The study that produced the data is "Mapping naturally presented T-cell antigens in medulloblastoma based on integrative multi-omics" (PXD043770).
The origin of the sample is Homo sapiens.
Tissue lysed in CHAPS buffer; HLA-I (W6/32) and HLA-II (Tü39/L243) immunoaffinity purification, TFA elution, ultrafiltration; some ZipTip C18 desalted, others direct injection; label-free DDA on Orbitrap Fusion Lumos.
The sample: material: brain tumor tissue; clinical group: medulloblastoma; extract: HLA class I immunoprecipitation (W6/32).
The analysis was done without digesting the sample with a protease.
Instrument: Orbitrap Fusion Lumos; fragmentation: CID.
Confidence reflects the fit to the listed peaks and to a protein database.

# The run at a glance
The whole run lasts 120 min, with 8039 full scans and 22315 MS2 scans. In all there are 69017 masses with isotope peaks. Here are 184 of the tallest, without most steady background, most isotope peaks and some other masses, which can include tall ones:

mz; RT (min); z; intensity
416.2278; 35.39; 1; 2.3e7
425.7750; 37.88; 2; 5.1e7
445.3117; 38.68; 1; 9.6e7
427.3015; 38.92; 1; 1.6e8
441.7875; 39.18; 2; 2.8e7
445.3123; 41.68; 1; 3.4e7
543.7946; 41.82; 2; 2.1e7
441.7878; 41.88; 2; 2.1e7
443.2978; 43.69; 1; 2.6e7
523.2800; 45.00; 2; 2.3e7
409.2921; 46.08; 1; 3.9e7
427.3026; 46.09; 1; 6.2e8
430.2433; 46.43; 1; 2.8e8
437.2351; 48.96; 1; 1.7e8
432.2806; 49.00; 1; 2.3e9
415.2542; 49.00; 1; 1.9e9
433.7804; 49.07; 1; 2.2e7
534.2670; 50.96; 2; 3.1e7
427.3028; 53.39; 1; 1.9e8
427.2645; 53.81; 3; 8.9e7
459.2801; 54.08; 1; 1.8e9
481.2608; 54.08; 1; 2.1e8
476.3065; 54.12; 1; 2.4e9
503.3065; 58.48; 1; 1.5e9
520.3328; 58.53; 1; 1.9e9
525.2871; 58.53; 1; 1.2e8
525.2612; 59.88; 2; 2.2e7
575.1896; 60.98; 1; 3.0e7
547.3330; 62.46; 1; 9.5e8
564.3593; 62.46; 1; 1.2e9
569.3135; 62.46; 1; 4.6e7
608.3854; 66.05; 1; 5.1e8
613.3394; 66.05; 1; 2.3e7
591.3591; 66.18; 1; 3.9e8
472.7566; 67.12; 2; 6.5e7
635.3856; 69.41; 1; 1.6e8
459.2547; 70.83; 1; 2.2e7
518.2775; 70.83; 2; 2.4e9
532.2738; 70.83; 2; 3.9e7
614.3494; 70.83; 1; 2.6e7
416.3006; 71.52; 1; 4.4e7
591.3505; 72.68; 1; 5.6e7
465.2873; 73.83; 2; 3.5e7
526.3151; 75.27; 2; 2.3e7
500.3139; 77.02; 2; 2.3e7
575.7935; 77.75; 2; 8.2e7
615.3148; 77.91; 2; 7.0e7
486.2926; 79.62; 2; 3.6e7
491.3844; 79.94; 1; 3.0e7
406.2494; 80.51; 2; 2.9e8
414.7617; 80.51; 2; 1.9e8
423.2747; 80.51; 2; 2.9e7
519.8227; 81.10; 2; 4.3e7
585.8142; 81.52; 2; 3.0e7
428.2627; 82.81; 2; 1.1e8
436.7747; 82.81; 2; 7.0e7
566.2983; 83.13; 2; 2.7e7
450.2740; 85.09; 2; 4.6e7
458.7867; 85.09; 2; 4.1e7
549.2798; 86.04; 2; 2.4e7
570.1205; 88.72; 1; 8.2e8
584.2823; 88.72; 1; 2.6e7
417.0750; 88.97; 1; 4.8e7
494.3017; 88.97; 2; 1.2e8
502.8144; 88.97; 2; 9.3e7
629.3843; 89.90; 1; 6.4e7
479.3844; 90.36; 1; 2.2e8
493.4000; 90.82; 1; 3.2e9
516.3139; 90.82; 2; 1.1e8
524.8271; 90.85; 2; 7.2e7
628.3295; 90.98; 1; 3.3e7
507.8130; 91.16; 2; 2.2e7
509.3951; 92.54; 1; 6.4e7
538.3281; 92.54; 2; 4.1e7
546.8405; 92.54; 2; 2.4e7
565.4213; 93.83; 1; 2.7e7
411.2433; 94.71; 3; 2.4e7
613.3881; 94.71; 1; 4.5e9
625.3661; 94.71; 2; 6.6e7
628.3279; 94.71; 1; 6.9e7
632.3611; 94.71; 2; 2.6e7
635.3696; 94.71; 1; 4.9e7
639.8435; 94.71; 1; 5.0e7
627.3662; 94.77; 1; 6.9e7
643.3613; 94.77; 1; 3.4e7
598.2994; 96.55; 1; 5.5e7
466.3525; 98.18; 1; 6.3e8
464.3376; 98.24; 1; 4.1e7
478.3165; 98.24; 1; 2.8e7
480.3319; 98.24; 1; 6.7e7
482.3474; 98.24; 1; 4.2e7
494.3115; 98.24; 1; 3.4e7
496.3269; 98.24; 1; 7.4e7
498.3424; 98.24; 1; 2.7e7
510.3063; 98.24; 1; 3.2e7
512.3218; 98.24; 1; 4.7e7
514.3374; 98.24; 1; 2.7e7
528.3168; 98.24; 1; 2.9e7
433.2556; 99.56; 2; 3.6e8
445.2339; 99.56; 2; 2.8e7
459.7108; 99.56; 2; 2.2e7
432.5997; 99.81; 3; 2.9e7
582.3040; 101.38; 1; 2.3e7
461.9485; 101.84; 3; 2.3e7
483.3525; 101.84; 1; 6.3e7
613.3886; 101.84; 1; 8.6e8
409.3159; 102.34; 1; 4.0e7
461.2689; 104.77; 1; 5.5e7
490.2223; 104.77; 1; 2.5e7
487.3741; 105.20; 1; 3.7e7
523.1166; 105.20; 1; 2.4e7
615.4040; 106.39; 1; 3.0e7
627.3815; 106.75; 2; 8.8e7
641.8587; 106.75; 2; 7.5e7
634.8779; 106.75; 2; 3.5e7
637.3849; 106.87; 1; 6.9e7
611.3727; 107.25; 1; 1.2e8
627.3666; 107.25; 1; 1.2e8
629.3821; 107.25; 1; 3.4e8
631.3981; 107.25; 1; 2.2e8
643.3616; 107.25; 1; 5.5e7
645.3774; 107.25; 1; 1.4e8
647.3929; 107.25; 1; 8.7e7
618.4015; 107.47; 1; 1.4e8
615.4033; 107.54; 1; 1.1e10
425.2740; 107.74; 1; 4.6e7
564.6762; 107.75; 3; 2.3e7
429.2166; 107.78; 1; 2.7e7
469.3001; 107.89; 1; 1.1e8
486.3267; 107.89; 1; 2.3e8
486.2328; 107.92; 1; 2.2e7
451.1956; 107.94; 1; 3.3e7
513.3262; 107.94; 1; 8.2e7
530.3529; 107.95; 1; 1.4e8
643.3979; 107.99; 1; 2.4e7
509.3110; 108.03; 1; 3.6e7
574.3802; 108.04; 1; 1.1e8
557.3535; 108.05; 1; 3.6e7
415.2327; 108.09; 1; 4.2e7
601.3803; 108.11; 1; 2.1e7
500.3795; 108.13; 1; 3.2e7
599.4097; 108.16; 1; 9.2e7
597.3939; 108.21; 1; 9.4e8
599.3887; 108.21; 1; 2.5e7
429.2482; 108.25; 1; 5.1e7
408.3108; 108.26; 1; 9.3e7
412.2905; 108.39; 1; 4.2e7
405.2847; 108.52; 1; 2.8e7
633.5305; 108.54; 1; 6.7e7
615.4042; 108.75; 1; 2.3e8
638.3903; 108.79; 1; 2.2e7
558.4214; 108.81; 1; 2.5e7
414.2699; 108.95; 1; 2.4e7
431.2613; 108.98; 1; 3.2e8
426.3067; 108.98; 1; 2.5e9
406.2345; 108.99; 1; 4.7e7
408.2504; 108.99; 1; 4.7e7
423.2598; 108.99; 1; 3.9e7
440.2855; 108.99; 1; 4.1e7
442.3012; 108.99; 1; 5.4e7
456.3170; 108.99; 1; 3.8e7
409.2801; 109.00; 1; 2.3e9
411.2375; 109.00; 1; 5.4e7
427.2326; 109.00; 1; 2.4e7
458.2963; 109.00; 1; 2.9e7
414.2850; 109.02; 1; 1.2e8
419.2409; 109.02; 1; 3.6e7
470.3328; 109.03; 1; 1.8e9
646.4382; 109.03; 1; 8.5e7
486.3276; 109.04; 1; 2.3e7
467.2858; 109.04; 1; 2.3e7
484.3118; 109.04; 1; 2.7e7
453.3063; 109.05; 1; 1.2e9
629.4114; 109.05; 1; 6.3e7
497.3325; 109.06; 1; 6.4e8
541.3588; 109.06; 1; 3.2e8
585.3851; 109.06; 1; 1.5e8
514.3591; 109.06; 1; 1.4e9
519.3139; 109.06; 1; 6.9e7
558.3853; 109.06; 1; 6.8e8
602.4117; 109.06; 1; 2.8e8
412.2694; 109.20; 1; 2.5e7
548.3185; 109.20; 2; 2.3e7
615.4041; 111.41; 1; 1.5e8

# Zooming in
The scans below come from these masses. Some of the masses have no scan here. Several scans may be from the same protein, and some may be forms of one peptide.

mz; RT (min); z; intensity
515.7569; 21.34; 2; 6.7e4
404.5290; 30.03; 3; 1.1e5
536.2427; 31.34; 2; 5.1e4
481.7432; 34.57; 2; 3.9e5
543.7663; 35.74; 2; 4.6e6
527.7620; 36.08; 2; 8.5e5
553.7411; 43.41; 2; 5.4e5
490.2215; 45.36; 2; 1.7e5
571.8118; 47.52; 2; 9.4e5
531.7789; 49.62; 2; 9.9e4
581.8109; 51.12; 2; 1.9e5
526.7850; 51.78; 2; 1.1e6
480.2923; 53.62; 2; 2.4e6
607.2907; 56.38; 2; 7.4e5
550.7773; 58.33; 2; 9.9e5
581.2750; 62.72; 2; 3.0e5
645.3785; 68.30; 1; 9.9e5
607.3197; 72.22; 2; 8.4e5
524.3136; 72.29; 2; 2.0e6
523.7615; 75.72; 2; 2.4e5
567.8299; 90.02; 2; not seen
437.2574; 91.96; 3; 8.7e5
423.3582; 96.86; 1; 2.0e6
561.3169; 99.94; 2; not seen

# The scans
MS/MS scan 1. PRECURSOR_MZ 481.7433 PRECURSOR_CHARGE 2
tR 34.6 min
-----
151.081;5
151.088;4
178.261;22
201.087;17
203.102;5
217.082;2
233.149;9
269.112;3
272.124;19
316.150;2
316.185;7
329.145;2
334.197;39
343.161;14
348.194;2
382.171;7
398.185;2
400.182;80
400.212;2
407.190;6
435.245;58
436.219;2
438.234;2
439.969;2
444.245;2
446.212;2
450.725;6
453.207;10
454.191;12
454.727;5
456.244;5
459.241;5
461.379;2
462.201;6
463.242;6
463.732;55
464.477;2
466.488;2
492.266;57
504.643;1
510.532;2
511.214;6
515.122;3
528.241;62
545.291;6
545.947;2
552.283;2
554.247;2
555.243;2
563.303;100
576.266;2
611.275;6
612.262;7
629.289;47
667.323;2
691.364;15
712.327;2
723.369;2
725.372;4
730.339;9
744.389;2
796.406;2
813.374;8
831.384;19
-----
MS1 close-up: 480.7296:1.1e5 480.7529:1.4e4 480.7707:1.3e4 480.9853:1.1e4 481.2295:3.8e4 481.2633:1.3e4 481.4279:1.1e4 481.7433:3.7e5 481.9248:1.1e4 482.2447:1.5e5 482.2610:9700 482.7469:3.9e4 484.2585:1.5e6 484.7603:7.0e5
Top hit: AEAQAGTTTL (0.99)
Fragment matches: 563.303 is y6; 400.182 is b4; 528.241 is b6; 435.245 is y4; 492.266 is y5; 629.289 is b7; 334.197 is y3; 272.124 is b3; 831.384 is b9; 201.087 is b2; 691.364 is y7; 454.191 is b5-NH3; 453.207 is b5-H2O; 730.339 is b8; 233.149 is y2; 813.374 is b9-H2O; 382.171 is b4-H2O; 612.262 is b7-NH3; 316.185 is y3-H2O; 511.214 is b6-NH3; 611.275 is b7-H2O; 545.291 is y6-H2O; 203.102 is int(TT); 712.327 is b8-H2O; 744.389 is y8-H2O; 329.145 is int(EAQ)

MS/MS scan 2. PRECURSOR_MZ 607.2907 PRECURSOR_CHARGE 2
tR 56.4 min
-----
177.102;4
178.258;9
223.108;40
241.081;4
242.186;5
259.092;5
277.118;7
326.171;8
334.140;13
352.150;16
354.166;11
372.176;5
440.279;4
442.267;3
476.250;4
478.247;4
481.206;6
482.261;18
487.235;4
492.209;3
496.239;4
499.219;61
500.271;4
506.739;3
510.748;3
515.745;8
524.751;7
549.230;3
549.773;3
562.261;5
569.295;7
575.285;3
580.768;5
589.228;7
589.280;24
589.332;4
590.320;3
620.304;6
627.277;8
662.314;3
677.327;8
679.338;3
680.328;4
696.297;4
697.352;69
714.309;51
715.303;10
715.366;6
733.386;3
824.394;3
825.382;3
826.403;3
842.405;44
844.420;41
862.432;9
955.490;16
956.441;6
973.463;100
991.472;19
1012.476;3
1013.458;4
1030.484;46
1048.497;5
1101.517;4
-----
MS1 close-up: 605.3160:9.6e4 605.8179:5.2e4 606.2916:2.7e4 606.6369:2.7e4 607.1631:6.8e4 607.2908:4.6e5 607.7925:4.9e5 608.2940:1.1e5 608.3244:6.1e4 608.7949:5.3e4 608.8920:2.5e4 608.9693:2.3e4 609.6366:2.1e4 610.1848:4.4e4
Top hit: EEIKSQFEGF (0.99)
Fragment matches: 973.463 is b8-H2O; 697.352 is b6-H2O; 499.219 is y4; 714.309 is y6; 1030.484 is b9-H2O; 842.405 is y7; 844.420 is b7-H2O; 223.108 is y2; 991.472 is b8; 482.261 is b4-H2O; 352.150 is y3; 955.490 is y8; 334.140 is y3-H2O; 354.166 is b3-H2O; 862.432 is b7; 515.745 is b9-H2O 2+; 627.277 is y5; 524.751 is b9 2+; 569.295 is b5-H2O; 277.118 is int(FE); 481.206 is y4-H2O; 715.366 is b6; 1048.497 is b9; 259.092 is b2; 372.176 is b3; 242.186 is int(IK); 487.235 is b8-H2O 2+; 696.297 is y6-H2O; 478.247 is y8 2+; 496.239 is b8 2+; 241.081 is b2-H2O; 500.271 is b4; 492.209 is int(SQFE); 824.394 is y7-H2O; 825.382 is y7-NH3

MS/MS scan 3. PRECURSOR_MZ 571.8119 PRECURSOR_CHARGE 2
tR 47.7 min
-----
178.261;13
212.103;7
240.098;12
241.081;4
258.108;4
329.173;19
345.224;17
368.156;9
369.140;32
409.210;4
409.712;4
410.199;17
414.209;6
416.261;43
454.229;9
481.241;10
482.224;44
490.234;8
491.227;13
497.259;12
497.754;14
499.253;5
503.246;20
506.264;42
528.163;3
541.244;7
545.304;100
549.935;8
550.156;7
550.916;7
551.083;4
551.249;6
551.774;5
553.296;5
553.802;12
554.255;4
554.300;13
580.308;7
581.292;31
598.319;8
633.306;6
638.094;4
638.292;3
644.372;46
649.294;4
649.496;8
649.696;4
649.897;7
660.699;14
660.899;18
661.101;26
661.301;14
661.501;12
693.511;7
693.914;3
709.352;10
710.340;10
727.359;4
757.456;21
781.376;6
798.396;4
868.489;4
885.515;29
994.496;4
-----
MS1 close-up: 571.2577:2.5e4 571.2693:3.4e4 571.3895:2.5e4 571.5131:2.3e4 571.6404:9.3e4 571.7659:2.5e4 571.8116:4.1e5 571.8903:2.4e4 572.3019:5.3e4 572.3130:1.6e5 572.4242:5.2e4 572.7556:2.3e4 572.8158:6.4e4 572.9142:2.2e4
Top hit: QEQLVEAGRL (0.99)
Fragment matches: 545.304 is y5; 644.372 is y6; 482.224 is b4-NH3; 416.261 is y4; 506.264 is b9 2+; 369.140 is b3-NH3; 581.292 is b5-NH3; 885.515 is y8; 757.456 is y7; 345.224 is y3; 497.754 is b9-NH3 2+; 497.259 is b9-H2O 2+; 240.098 is b2-H2O; 710.340 is b6-NH3; 709.352 is b6-H2O; 481.241 is b4-H2O; 368.156 is b3-H2O; 598.319 is b5; 580.308 is b5-H2O; 781.376 is b7-NH3; 414.209 is int(EAGR); 499.253 is b4; 994.496 is b9-NH3; 727.359 is b6; 868.489 is y8-NH3; 798.396 is b7; 258.108 is b2; 241.081 is b2-NH3

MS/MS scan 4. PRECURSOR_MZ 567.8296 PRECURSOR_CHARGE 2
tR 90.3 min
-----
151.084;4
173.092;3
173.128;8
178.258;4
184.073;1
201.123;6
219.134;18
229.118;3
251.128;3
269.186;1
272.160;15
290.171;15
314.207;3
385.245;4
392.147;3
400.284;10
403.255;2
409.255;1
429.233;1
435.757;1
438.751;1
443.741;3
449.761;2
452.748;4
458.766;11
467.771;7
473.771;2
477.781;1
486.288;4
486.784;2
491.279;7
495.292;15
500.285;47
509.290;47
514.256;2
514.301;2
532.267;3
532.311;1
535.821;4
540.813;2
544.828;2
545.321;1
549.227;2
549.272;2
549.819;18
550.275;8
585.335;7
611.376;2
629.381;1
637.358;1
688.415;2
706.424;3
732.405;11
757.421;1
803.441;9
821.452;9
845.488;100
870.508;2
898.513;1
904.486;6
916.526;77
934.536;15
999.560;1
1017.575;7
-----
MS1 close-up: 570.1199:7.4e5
Top hit: SLLDRFLATV (0.99)
Fragment matches: 845.488 is b7; 916.526 is b8; 509.290 is b9 2+; 500.285 is b9-H2O 2+; 219.134 is y2; 272.160 is y3-H2O; 934.536 is y8; 290.171 is y3; 732.405 is b6; 458.766 is b8 2+; 821.452 is y7; 803.441 is y7-H2O; 173.128 is a2; 1017.575 is b9; 467.771 is y8 2+; 585.335 is b5; 201.123 is b2; 385.245 is y4-H2O; 706.424 is y6; 173.092 is int(AT); 229.118 is int(LD); 314.207 is b3; 449.761 is b8-H2O 2+; 688.415 is y6-H2O; 403.255 is y4; 999.560 is b9-H2O; 429.233 is b4; 532.311 is y5-H2O; 898.513 is b8-H2O

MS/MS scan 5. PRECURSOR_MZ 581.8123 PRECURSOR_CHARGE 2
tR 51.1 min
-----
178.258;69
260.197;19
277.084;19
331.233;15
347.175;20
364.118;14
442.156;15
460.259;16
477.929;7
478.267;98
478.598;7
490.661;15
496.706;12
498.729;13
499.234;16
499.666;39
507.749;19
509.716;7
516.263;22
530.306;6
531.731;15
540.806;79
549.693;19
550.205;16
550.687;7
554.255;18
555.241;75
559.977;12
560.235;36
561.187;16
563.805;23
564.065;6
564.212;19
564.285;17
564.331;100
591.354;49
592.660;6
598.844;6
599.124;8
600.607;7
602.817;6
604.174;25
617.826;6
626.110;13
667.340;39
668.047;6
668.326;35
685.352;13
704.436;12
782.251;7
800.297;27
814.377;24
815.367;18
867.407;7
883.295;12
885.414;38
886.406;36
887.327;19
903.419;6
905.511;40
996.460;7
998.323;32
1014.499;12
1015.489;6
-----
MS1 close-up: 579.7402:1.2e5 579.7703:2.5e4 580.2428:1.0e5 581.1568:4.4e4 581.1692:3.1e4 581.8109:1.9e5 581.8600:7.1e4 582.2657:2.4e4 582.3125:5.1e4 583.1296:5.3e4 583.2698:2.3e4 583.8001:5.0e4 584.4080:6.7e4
Top hit: QESNLIM[Oxidation]AKL (0.99)
Fragment matches: 478.267 is y4; 555.241 is b5-NH3; 591.354 is y5; 905.511 is y8; 667.340 is b6-H2O; 885.414 is b8-H2O; 668.326 is b6-NH3; 814.377 is b7-H2O; 516.263 is b9 2+; 347.175 is int(M[Oxidation]AK); 260.197 is y2; 507.749 is b9-NH3 2+; 554.255 is b5-H2O; 815.367 is b7-NH3; 460.259 is y4-H2O; 442.156 is b4-NH3; 331.233 is y3; 685.352 is b6; 1014.499 is b9-NH3; 704.436 is y6; 903.419 is b8

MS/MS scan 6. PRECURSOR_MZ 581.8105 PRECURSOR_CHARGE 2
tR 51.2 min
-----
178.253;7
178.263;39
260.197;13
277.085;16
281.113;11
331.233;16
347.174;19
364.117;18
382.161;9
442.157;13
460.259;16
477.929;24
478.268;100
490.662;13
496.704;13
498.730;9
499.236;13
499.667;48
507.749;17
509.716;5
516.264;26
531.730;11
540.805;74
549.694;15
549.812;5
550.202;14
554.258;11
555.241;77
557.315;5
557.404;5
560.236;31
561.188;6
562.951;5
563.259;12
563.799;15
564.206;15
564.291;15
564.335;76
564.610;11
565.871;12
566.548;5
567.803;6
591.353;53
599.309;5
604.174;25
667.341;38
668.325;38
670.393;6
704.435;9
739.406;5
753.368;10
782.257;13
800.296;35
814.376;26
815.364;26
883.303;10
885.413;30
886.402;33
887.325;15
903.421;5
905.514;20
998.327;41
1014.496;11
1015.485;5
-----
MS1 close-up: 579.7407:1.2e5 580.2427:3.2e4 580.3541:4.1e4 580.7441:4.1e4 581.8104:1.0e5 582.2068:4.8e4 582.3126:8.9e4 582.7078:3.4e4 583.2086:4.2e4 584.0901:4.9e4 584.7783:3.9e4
Same precursor as scan 5 and at about the same time. Shared peaks include that scan's b8, b9 2+, y2, y3, y4, y5, y6 and y8.
Top hit: QESNLIM[Oxidation]AKL (0.99)
Fragment matches: 478.268 is y4; 555.241 is b5-NH3; 591.353 is y5; 668.325 is b6-NH3; 667.341 is b6-H2O; 886.402 is b8-NH3; 885.413 is b8-H2O; 516.264 is b9 2+; 814.376 is b7-H2O; 815.364 is b7-NH3; 905.514 is y8; 347.174 is int(M[Oxidation]AK); 507.749 is b9-NH3 2+; 460.259 is y4-H2O; 331.233 is y3; 260.197 is y2; 442.157 is b4-NH3; 554.258 is b5-H2O; 1014.496 is b9-NH3; 704.435 is y6; 549.812 is parent-CH4SO 2+; 903.421 is b8

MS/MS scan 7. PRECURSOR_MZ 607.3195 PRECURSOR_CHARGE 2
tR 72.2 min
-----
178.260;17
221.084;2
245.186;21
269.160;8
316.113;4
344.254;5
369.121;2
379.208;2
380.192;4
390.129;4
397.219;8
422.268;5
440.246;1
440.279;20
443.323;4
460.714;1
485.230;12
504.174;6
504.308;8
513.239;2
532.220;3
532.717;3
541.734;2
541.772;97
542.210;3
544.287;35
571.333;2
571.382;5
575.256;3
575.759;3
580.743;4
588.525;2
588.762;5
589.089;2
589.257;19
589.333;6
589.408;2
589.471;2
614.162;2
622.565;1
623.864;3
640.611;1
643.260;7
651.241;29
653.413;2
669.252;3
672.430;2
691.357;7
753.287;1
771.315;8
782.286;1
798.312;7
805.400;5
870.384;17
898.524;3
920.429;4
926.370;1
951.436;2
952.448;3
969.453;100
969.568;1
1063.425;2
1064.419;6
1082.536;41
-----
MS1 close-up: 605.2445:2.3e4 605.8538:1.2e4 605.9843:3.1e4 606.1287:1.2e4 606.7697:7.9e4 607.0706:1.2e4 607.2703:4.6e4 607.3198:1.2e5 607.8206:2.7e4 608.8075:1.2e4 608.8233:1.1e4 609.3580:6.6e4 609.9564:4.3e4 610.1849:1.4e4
Top hit: AEDPETQVVLI (0.99)
Fragment matches: 969.453 is b9; 1082.536 is b10; 245.186 is y2; 870.384 is b8; 771.315 is b7; 643.260 is b6; 571.382 is y5; 344.254 is y3; 316.113 is b3; 443.323 is y4; 898.524 is y8; 542.210 is b5; 951.436 is b9-H2O; 672.430 is y6
Probable second peptide in the scan: EYDNFFQHL (2+), giving 269.160 is y2; 397.219 is y3; 544.287 is y4; 669.252 is b5; 691.357 is y5; 805.400 is y6; 920.429 is y7

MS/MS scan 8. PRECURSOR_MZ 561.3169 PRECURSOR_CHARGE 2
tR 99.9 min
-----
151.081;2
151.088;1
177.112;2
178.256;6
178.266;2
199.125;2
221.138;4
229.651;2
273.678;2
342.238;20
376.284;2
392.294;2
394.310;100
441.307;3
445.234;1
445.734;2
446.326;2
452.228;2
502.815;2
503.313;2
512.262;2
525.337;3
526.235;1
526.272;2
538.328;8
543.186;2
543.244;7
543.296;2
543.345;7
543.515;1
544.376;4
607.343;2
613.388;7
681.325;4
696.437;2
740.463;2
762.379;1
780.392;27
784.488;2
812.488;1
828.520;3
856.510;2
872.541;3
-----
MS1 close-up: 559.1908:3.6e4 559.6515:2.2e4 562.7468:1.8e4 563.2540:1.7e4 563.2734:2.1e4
Top hit: FVAEFSVPLL (0.45)
Fragment matches: 780.392 is b7; 342.238 is y3; 681.325 is b6; 441.307 is y4; 762.379 is b7-H2O

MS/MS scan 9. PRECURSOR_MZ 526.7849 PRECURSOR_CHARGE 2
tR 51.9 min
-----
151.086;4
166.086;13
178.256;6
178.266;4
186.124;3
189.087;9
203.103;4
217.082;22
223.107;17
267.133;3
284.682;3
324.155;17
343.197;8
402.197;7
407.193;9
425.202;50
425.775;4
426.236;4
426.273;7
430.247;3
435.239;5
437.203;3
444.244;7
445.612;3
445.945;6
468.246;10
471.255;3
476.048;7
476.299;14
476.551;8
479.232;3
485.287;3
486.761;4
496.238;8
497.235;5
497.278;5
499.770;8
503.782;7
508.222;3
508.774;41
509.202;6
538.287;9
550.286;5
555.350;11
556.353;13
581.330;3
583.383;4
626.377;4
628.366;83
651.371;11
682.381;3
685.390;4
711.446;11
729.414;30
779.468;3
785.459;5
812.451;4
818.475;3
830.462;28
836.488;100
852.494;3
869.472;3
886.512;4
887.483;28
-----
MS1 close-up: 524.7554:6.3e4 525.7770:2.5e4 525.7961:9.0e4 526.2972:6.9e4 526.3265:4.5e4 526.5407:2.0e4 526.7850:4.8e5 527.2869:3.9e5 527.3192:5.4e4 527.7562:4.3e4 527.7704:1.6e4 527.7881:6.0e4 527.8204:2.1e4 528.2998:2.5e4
Top hit: SEGKILTTGF (0.99)
Fragment matches: 836.488 is y8; 628.366 is b6; 425.202 is y4; 729.414 is b7; 887.483 is b9; 830.462 is b8; 217.082 is b2; 223.107 is y2; 324.155 is y3; 166.086 is y1; 651.371 is y6; 189.087 is a2; 538.287 is y5; 407.193 is y4-H2O; 402.197 is b4; 444.244 is b9 2+; 435.239 is b9-H2O 2+; 812.451 is b8-H2O; 203.103 is int(TT); 869.472 is b9-H2O; 779.468 is y7; 818.475 is y8-H2O; 186.124 is int(GK)

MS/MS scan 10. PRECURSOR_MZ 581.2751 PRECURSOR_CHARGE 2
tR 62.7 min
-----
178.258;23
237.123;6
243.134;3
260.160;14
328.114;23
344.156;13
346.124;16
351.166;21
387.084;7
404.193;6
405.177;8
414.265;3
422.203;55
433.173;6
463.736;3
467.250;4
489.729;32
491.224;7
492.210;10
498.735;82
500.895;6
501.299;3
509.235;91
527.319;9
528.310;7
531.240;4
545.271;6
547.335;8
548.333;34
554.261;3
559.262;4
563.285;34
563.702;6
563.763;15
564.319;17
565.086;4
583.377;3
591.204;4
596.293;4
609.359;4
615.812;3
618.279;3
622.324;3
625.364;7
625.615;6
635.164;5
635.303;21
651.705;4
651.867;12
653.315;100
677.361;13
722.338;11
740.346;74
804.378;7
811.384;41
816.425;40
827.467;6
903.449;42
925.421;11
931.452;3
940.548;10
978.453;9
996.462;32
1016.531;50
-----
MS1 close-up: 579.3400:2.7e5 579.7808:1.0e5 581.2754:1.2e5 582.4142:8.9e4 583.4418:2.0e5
Top hit: EESPPLSANAF (0.99)
Fragment matches: 653.315 is b6; 509.235 is y5; 740.346 is b7; 422.203 is y4; 903.449 is y9; 811.384 is b8; 816.425 is y8; 996.462 is b10; 328.114 is b3-H2O; 351.166 is y3; 635.303 is b6-H2O; 346.124 is b3; 344.156 is int(SANA); 925.421 is b9; 722.338 is b7-H2O; 492.210 is y5-NH3; 978.453 is b10-H2O; 405.177 is y4-NH3; 491.224 is y5-H2O; 237.123 is y2; 404.193 is y4-H2O; 622.324 is y6

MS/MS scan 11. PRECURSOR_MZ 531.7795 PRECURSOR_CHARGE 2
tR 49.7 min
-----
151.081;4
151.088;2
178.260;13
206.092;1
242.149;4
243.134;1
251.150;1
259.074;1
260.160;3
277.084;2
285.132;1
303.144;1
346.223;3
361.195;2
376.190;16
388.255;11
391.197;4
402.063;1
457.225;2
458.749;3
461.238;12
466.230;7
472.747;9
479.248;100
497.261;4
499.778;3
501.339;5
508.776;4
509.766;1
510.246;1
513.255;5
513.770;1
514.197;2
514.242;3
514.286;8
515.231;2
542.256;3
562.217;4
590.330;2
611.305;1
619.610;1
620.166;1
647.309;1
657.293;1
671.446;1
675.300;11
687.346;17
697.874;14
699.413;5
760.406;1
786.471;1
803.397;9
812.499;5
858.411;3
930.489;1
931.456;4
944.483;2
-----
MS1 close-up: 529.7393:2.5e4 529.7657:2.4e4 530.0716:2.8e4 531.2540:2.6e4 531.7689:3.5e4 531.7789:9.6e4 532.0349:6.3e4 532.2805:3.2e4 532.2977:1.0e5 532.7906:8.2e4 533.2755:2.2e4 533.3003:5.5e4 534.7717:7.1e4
Top hit: M[Oxidation]EDGLIKQI (0.99)
Fragment matches: 675.300 is b6; 388.255 is y3; 803.397 is b7; 466.230 is b8 2+; 501.339 is y4; 562.217 is b5; 931.456 is b8; 242.149 is y2-H2O; 260.160 is y2; 499.778 is parent-CH4SO 2+; 457.225 is b8-H2O 2+; 277.084 is b2; 243.134 is y2-NH3; 657.293 is b6-H2O; 786.471 is y7; 671.446 is y6; 259.074 is b2-H2O; 611.305 is b6-CH4SO; 647.309 is a6

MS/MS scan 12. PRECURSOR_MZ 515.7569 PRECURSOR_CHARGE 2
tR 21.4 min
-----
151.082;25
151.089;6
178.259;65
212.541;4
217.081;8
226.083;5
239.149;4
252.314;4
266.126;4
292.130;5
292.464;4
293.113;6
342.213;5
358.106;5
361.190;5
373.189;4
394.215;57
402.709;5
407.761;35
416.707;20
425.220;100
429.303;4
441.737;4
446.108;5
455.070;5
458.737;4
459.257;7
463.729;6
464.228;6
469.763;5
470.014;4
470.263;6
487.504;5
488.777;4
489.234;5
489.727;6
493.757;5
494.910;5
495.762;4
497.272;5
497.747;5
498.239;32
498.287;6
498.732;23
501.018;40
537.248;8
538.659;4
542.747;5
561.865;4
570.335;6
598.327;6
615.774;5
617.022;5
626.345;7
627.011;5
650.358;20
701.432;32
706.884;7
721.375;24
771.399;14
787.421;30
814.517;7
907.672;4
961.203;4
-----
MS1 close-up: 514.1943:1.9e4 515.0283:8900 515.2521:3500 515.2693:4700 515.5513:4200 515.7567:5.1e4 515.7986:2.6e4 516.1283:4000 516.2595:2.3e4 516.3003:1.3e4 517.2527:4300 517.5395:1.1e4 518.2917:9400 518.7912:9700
Top hit: NEHRIAQY (0.99)
Fragment matches: 425.220 is b7 2+; 394.215 is y6 2+; 787.421 is y6; 721.375 is b6; 416.707 is b7-NH3 2+; 650.358 is y5; 537.248 is b4; 293.113 is y2-NH3; 226.083 is b2-H2O; 292.130 is y2-H2O; 361.190 is b6 2+; 458.737 is y7 2+

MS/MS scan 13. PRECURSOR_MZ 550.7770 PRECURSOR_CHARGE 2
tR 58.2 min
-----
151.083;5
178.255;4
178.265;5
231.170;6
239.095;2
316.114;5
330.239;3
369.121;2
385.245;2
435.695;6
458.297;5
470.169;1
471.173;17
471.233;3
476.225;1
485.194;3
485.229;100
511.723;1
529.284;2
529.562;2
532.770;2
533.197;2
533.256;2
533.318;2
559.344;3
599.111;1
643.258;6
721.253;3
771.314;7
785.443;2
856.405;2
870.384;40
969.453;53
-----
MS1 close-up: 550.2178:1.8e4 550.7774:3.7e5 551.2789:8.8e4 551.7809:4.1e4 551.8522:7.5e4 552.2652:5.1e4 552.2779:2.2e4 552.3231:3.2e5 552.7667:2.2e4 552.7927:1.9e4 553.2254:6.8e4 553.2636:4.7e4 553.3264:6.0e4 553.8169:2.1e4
Compared with scan 7, the neutral mass is about 113.08 Da lighter. The peaks in common include that scan's b3, b6, b7, b8 and b9. Shifted by that mass: that scan's y3 to 231.170 (y2 here), y4 to 330.239 (y3 here), y5 to 458.297 (y4 here), y6 to 559.344 (y5 here), y8 to 785.443 (y7 here).
Top hit: AEDPETQVVL (0.99)
Fragment matches: 969.453 is b9; 870.384 is b8; 471.173 is int(EDPE); 771.314 is b7; 643.258 is b6; 231.170 is y2; 458.297 is y4; 316.114 is b3; 330.239 is y3; 559.344 is y5; 785.443 is y7

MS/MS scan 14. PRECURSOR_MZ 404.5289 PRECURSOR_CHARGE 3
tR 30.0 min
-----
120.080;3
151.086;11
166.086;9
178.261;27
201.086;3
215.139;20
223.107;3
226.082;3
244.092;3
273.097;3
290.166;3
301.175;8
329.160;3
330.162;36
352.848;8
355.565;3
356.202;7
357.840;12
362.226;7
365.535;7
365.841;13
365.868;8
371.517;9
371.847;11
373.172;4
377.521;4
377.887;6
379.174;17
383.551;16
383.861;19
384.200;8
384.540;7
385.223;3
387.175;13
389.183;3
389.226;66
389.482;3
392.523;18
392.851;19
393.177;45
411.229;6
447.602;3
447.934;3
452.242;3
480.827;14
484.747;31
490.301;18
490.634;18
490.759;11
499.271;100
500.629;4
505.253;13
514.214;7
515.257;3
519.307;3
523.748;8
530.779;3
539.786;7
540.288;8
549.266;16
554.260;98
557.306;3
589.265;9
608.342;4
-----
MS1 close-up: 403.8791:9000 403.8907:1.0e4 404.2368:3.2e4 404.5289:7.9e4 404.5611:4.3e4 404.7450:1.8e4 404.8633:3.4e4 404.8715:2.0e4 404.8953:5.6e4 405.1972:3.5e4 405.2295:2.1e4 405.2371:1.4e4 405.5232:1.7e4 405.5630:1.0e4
Top hit: NEM[Oxidation]IEKREF (0.90)
Fragment matches: 484.747 is y7 2+; 549.266 is y8 2+; 166.086 is y1; 523.748 is b8 2+; 411.229 is y6 2+; 226.082 is b2-H2O; 244.092 is b2; 120.080 is immonium F; 290.166 is y4 2+

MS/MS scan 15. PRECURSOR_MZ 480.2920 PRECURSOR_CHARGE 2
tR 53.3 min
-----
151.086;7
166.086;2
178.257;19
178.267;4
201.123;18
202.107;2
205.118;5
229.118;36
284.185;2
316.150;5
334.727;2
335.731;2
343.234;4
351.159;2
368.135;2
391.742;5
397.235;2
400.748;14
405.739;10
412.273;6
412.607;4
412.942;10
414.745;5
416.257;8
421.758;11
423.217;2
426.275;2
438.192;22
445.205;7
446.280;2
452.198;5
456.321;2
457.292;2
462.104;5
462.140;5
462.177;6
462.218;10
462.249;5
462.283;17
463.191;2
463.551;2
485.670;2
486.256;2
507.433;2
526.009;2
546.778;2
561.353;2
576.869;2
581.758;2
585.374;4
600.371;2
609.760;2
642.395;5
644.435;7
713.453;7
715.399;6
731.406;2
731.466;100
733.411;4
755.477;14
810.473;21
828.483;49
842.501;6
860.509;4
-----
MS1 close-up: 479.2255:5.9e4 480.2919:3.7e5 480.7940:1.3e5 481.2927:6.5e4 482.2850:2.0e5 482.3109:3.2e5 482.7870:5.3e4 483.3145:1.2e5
Top hit: VESGLKTIL (0.99)
Fragment matches: 731.466 is y7; 828.483 is b8; 229.118 is b2; 810.473 is b8-H2O; 201.123 is a2; 421.758 is y8-H2O 2+; 405.739 is b8-H2O 2+; 644.435 is y6; 713.453 is y7-H2O; 715.399 is b7; 842.501 is y8-H2O; 414.745 is b8 2+; 316.150 is b3; 860.509 is y8; 343.234 is int(LKT); 456.321 is y4-H2O; 486.256 is b5

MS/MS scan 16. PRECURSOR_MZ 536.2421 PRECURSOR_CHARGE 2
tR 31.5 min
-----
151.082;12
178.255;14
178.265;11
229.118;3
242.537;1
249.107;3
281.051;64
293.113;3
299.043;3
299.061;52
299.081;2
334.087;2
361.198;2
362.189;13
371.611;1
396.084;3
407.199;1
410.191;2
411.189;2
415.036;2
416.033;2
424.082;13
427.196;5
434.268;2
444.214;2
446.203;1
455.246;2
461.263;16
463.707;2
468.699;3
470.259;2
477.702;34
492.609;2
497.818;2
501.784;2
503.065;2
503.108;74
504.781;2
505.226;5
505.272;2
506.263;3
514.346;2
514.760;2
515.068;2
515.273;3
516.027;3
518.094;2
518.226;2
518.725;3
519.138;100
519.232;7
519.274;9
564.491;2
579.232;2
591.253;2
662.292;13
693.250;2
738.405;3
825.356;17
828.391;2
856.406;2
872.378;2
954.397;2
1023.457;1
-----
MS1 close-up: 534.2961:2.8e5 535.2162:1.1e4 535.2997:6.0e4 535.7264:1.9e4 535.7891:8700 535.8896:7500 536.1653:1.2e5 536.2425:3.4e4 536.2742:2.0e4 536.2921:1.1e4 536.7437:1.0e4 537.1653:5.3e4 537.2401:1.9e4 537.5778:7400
Top hit: SEM[Oxidation]RAAYEV (0.90)
Fragment matches: 477.702 is b8 2+; 825.356 is b7; 662.292 is b6; 468.699 is b8-H2O 2+; 229.118 is y2-H2O; 954.397 is b8; 410.191 is y3; 591.253 is b5

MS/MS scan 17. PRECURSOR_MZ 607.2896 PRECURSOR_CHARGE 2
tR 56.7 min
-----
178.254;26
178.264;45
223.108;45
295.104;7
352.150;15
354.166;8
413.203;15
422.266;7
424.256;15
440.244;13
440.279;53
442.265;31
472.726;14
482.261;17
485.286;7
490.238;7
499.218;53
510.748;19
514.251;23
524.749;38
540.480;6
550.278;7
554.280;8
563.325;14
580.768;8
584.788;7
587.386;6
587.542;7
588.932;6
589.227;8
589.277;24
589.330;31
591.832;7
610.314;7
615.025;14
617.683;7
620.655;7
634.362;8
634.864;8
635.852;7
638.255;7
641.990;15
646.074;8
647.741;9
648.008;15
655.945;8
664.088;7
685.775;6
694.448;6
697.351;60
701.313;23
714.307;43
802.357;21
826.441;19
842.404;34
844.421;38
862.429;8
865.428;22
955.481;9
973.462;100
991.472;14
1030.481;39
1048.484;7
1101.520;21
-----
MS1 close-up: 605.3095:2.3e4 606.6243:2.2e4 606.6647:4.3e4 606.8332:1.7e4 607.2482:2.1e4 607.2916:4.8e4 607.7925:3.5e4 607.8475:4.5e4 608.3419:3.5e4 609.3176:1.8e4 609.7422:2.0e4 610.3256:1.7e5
Same precursor as scan 2 and at about the same time. Recurring here: scan 2's b9, b9 2+, y2, y3, y4, y6, y7 and y8.
Top hit: EEIKSQFEGF (0.99)
Fragment matches: 973.462 is b8-H2O; 697.351 is b6-H2O; 499.218 is y4; 223.108 is y2; 714.307 is y6; 1030.481 is b9-H2O; 524.749 is b9 2+; 844.421 is b7-H2O; 842.404 is y7; 482.261 is b4-H2O; 352.150 is y3; 991.472 is b8; 955.481 is y8; 862.429 is b7; 354.166 is b3-H2O; 1048.484 is b9

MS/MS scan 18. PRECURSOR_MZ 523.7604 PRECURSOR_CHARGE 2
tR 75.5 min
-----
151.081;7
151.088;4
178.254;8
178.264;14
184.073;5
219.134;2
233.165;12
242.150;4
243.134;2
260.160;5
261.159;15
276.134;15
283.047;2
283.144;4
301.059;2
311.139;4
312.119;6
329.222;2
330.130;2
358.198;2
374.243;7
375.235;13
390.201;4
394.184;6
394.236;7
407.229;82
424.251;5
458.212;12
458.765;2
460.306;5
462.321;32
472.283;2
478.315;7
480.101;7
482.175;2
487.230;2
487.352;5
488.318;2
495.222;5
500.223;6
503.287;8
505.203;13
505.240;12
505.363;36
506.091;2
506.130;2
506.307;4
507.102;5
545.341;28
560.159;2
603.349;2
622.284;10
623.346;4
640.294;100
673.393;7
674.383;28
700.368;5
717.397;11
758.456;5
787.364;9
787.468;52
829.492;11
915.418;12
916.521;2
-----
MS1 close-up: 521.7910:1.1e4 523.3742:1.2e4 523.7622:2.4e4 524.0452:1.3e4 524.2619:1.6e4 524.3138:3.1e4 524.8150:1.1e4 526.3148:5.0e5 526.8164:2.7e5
Top hit: EEAPNVFQL (0.99)
Fragment matches: 640.294 is b6; 407.229 is y3; 915.418 is b8; 717.397 is y6; 622.284 is b6-H2O; 787.364 is b7; 312.119 is b3-H2O; 700.368 is y6-NH3; 260.160 is y2; 242.150 is y2-H2O; 390.201 is y3-NH3; 243.134 is y2-NH3; 330.130 is b3

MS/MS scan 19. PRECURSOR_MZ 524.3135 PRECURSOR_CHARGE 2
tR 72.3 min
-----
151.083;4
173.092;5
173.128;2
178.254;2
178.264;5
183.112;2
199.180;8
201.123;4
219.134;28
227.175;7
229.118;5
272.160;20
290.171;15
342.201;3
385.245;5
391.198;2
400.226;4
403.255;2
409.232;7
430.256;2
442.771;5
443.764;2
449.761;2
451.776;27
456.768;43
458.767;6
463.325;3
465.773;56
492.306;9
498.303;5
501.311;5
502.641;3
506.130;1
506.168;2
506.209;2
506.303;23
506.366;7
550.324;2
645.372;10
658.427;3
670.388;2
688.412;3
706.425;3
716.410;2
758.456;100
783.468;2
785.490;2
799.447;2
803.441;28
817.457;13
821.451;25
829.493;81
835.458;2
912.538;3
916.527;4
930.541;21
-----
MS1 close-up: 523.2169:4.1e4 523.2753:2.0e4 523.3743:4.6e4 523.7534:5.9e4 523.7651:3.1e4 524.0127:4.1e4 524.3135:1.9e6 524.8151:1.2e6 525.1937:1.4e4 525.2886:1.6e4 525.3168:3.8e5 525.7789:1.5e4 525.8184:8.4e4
Relative to scan 4, this peptide measures about 87.03 Da lighter. The peaks in common include that scan's y2, y3, y4, y6 and y7. Moved by the same mass: scan 4's b3 to 227.175 (b2 here), b4 to 342.201 (b3 here), b5 to 498.303 (b4 here), b6 to 645.372 (b5 here), b7 to 758.456 (b6 here).
Top hit: LLDRFLATV (0.99)
Fragment matches: 758.456 is b6; 829.493 is b7; 465.773 is b8 2+; 456.768 is b8-H2O 2+; 803.441 is y7-H2O; 219.134 is y2; 821.451 is y7; 930.541 is b8; 272.160 is y3-H2O; 290.171 is y3; 645.372 is b5; 199.180 is a2; 227.175 is b2; 458.767 is y8-H2O 2+; 498.303 is b4; 385.245 is y4-H2O; 173.092 is int(AT); 229.118 is int(LD); 916.527 is y8-H2O; 201.123 is y2-H2O; 688.412 is y6-H2O; 912.538 is b8-H2O; 342.201 is b3; 706.425 is y6; 550.324 is y5; 403.255 is y4

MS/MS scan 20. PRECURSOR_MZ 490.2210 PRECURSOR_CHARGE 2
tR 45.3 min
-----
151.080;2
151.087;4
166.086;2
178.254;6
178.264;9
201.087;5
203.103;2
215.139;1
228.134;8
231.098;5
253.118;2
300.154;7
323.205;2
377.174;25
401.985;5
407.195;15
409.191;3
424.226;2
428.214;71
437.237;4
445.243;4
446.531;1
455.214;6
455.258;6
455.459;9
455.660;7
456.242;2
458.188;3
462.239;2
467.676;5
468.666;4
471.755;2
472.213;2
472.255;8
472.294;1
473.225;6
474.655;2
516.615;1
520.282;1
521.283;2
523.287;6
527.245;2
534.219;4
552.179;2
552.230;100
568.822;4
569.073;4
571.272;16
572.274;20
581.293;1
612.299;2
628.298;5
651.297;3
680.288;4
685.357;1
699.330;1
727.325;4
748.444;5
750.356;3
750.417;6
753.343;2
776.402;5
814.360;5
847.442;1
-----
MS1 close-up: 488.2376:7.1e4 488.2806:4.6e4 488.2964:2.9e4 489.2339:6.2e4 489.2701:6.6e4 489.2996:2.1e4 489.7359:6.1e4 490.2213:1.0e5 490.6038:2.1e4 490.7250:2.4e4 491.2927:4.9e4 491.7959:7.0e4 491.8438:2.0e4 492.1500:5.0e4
Top hit: AEVQPSDSF (0.99)
Fragment matches: 552.230 is y5; 428.214 is b4; 228.134 is int(VQ); 300.154 is b3; 201.087 is b2; 814.360 is b8; 680.288 is y6; 534.219 is y5-H2O; 727.325 is b7; 253.118 is y2; 166.086 is y1; 612.299 is b6; 699.330 is a7

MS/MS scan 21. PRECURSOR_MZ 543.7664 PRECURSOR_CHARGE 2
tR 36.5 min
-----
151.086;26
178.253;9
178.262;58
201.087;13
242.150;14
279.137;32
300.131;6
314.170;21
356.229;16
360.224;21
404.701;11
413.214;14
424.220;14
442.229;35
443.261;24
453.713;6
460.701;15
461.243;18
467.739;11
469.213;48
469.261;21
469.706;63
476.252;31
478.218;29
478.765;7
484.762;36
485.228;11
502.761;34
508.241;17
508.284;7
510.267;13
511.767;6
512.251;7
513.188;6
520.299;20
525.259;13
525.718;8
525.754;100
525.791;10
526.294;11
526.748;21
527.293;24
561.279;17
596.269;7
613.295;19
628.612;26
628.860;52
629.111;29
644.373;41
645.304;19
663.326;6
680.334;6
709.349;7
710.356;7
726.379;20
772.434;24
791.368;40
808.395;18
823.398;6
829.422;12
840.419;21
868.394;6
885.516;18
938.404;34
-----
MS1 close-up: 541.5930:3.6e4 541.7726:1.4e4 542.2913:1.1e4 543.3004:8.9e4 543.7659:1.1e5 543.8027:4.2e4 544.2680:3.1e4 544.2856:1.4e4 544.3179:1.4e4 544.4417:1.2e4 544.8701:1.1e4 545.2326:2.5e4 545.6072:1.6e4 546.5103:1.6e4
Top hit: QEALHTQM[Oxidation]L (0.99)
Fragment matches: 469.706 is b8-NH3 2+; 469.213 is b8-H2O 2+; 791.368 is b7-NH3; 442.229 is b4; 938.404 is b8-NH3; 279.137 is y2; 478.218 is b8 2+; 645.304 is y5; 808.395 is b7; 561.279 is b5-H2O; 508.241 is y4; 424.220 is b4-H2O; 829.422 is y7; 404.701 is b7 2+; 511.767 is parent-CH4SO 2+; 680.334 is b6
Probable second peptide in the scan: AEIQGNINKV (2+), giving 201.087 is b2; 314.170 is b3; 360.224 is y3; 613.295 is b6; 644.373 is y6; 726.379 is b7; 772.434 is y7; 840.419 is b8; 885.516 is y8

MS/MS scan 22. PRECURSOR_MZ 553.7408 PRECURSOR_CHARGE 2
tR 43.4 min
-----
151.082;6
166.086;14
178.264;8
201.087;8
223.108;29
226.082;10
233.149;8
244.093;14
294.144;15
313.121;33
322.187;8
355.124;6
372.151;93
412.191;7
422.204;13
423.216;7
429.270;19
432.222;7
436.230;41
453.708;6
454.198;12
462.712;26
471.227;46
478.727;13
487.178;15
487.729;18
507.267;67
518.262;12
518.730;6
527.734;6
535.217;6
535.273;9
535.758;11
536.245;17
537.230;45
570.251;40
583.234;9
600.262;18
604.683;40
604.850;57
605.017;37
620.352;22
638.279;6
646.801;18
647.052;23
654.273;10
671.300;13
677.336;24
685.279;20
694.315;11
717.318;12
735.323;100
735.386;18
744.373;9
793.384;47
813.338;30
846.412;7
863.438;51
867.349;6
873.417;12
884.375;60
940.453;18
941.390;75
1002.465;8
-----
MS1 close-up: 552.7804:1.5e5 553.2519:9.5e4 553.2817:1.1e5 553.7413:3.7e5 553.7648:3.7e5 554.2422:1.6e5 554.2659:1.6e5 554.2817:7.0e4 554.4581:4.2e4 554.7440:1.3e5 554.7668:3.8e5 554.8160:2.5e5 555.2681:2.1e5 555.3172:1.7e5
Top hit: AEGNPTDQAGF (0.99)
Fragment matches: 372.151 is b4; 941.390 is b10; 884.375 is b9; 537.230 is y5; 570.251 is b6; 813.338 is b8; 223.108 is y2; 685.279 is b7; 294.144 is y3; 166.086 is y1; 422.204 is y4; 717.318 is y7-H2O; 201.087 is b2; 355.124 is b4-NH3; 638.279 is y6; 867.349 is b9-NH3

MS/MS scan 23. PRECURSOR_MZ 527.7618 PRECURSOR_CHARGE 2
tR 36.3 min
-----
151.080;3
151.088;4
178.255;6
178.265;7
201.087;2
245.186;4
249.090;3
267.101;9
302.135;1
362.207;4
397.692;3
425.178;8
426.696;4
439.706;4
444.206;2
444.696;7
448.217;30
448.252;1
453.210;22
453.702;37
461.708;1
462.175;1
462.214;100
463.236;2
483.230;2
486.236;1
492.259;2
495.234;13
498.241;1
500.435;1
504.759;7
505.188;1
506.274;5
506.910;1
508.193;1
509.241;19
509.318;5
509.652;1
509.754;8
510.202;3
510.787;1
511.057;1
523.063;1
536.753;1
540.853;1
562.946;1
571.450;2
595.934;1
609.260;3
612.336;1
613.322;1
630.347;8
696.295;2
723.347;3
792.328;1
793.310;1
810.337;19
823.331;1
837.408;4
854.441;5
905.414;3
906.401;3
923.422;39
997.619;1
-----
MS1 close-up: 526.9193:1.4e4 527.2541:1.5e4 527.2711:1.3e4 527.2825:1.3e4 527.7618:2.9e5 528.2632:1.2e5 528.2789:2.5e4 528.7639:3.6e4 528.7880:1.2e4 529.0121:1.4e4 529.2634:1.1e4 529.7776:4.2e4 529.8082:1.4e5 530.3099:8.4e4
Top hit: AESHPSSNLL (0.99)
Fragment matches: 462.214 is b9 2+; 923.422 is b9; 453.702 is b9-NH3 2+; 453.210 is b9-H2O 2+; 810.337 is b8; 425.178 is b4; 630.347 is y6; 854.441 is y8; 245.186 is y2; 837.408 is y8-NH3; 906.401 is b9-NH3; 905.414 is b9-H2O; 609.260 is b6; 201.087 is b2; 696.295 is b7; 793.310 is b8-NH3; 612.336 is y6-H2O; 613.322 is y6-NH3; 792.328 is b8-H2O

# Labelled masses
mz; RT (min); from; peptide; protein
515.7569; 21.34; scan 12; NEHRIAQY; CTSW
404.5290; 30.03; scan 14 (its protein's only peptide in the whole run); NEM[Oxidation]IEKREF; MICU2 (rests on one peptide)
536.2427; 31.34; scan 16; SEM[Oxidation]RAAYEV; STXBP2
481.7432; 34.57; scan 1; AEAQAGTTTL; HCFC1
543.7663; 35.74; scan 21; QEALHTQM[Oxidation]L; TLN1
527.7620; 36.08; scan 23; AESHPSSNLL; AP1B1
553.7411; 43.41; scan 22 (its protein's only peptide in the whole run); AEGNPTDQAGF; ANKLE2 (rests on one peptide)
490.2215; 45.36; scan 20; AEVQPSDSF; ZNFX1
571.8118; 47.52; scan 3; QEQLVEAGRL; TLN1
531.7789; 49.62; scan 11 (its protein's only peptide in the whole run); M[Oxidation]EDGLIKQI; DPYSL3 (or a close relative) (rests on one peptide)
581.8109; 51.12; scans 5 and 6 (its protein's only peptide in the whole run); QESNLIM[Oxidation]AKL; TTC7B (rests on one peptide)
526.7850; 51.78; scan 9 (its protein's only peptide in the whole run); SEGKILTTGF; CORO1A (rests on one peptide)
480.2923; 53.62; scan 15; VESGLKTIL; ANXA7
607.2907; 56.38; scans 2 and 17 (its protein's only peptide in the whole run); EEIKSQFEGF; CD40LG (rests on one peptide)
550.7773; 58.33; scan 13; AEDPETQVVL; TLN1
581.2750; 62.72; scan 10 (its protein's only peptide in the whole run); EESPPLSANAF; NCOR2 (rests on one peptide)
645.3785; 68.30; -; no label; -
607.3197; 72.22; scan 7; AEDPETQVVLI; TLN1
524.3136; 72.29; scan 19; LLDRFLATV; CCNI
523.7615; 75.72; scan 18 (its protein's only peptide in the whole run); EEAPNVFQL; VPS13D (rests on one peptide)
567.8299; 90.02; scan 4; SLLDRFLATV; CCNI
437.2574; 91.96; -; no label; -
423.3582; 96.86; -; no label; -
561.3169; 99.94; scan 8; FVAEFSVPLL (only a guess); -

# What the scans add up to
- Scans 3, 7, 13 and 21: 4 peptides of Talin-1 (TLN1, Q9Y490). These scans cover residues 733-742, 1695-1703 and 2071-2081 of its 2541 residues.
- Scans 4 and 19: 2 peptides of Cyclin-I (CCNI, Q14094). These scans cover residues 71-80 of its 377 residues.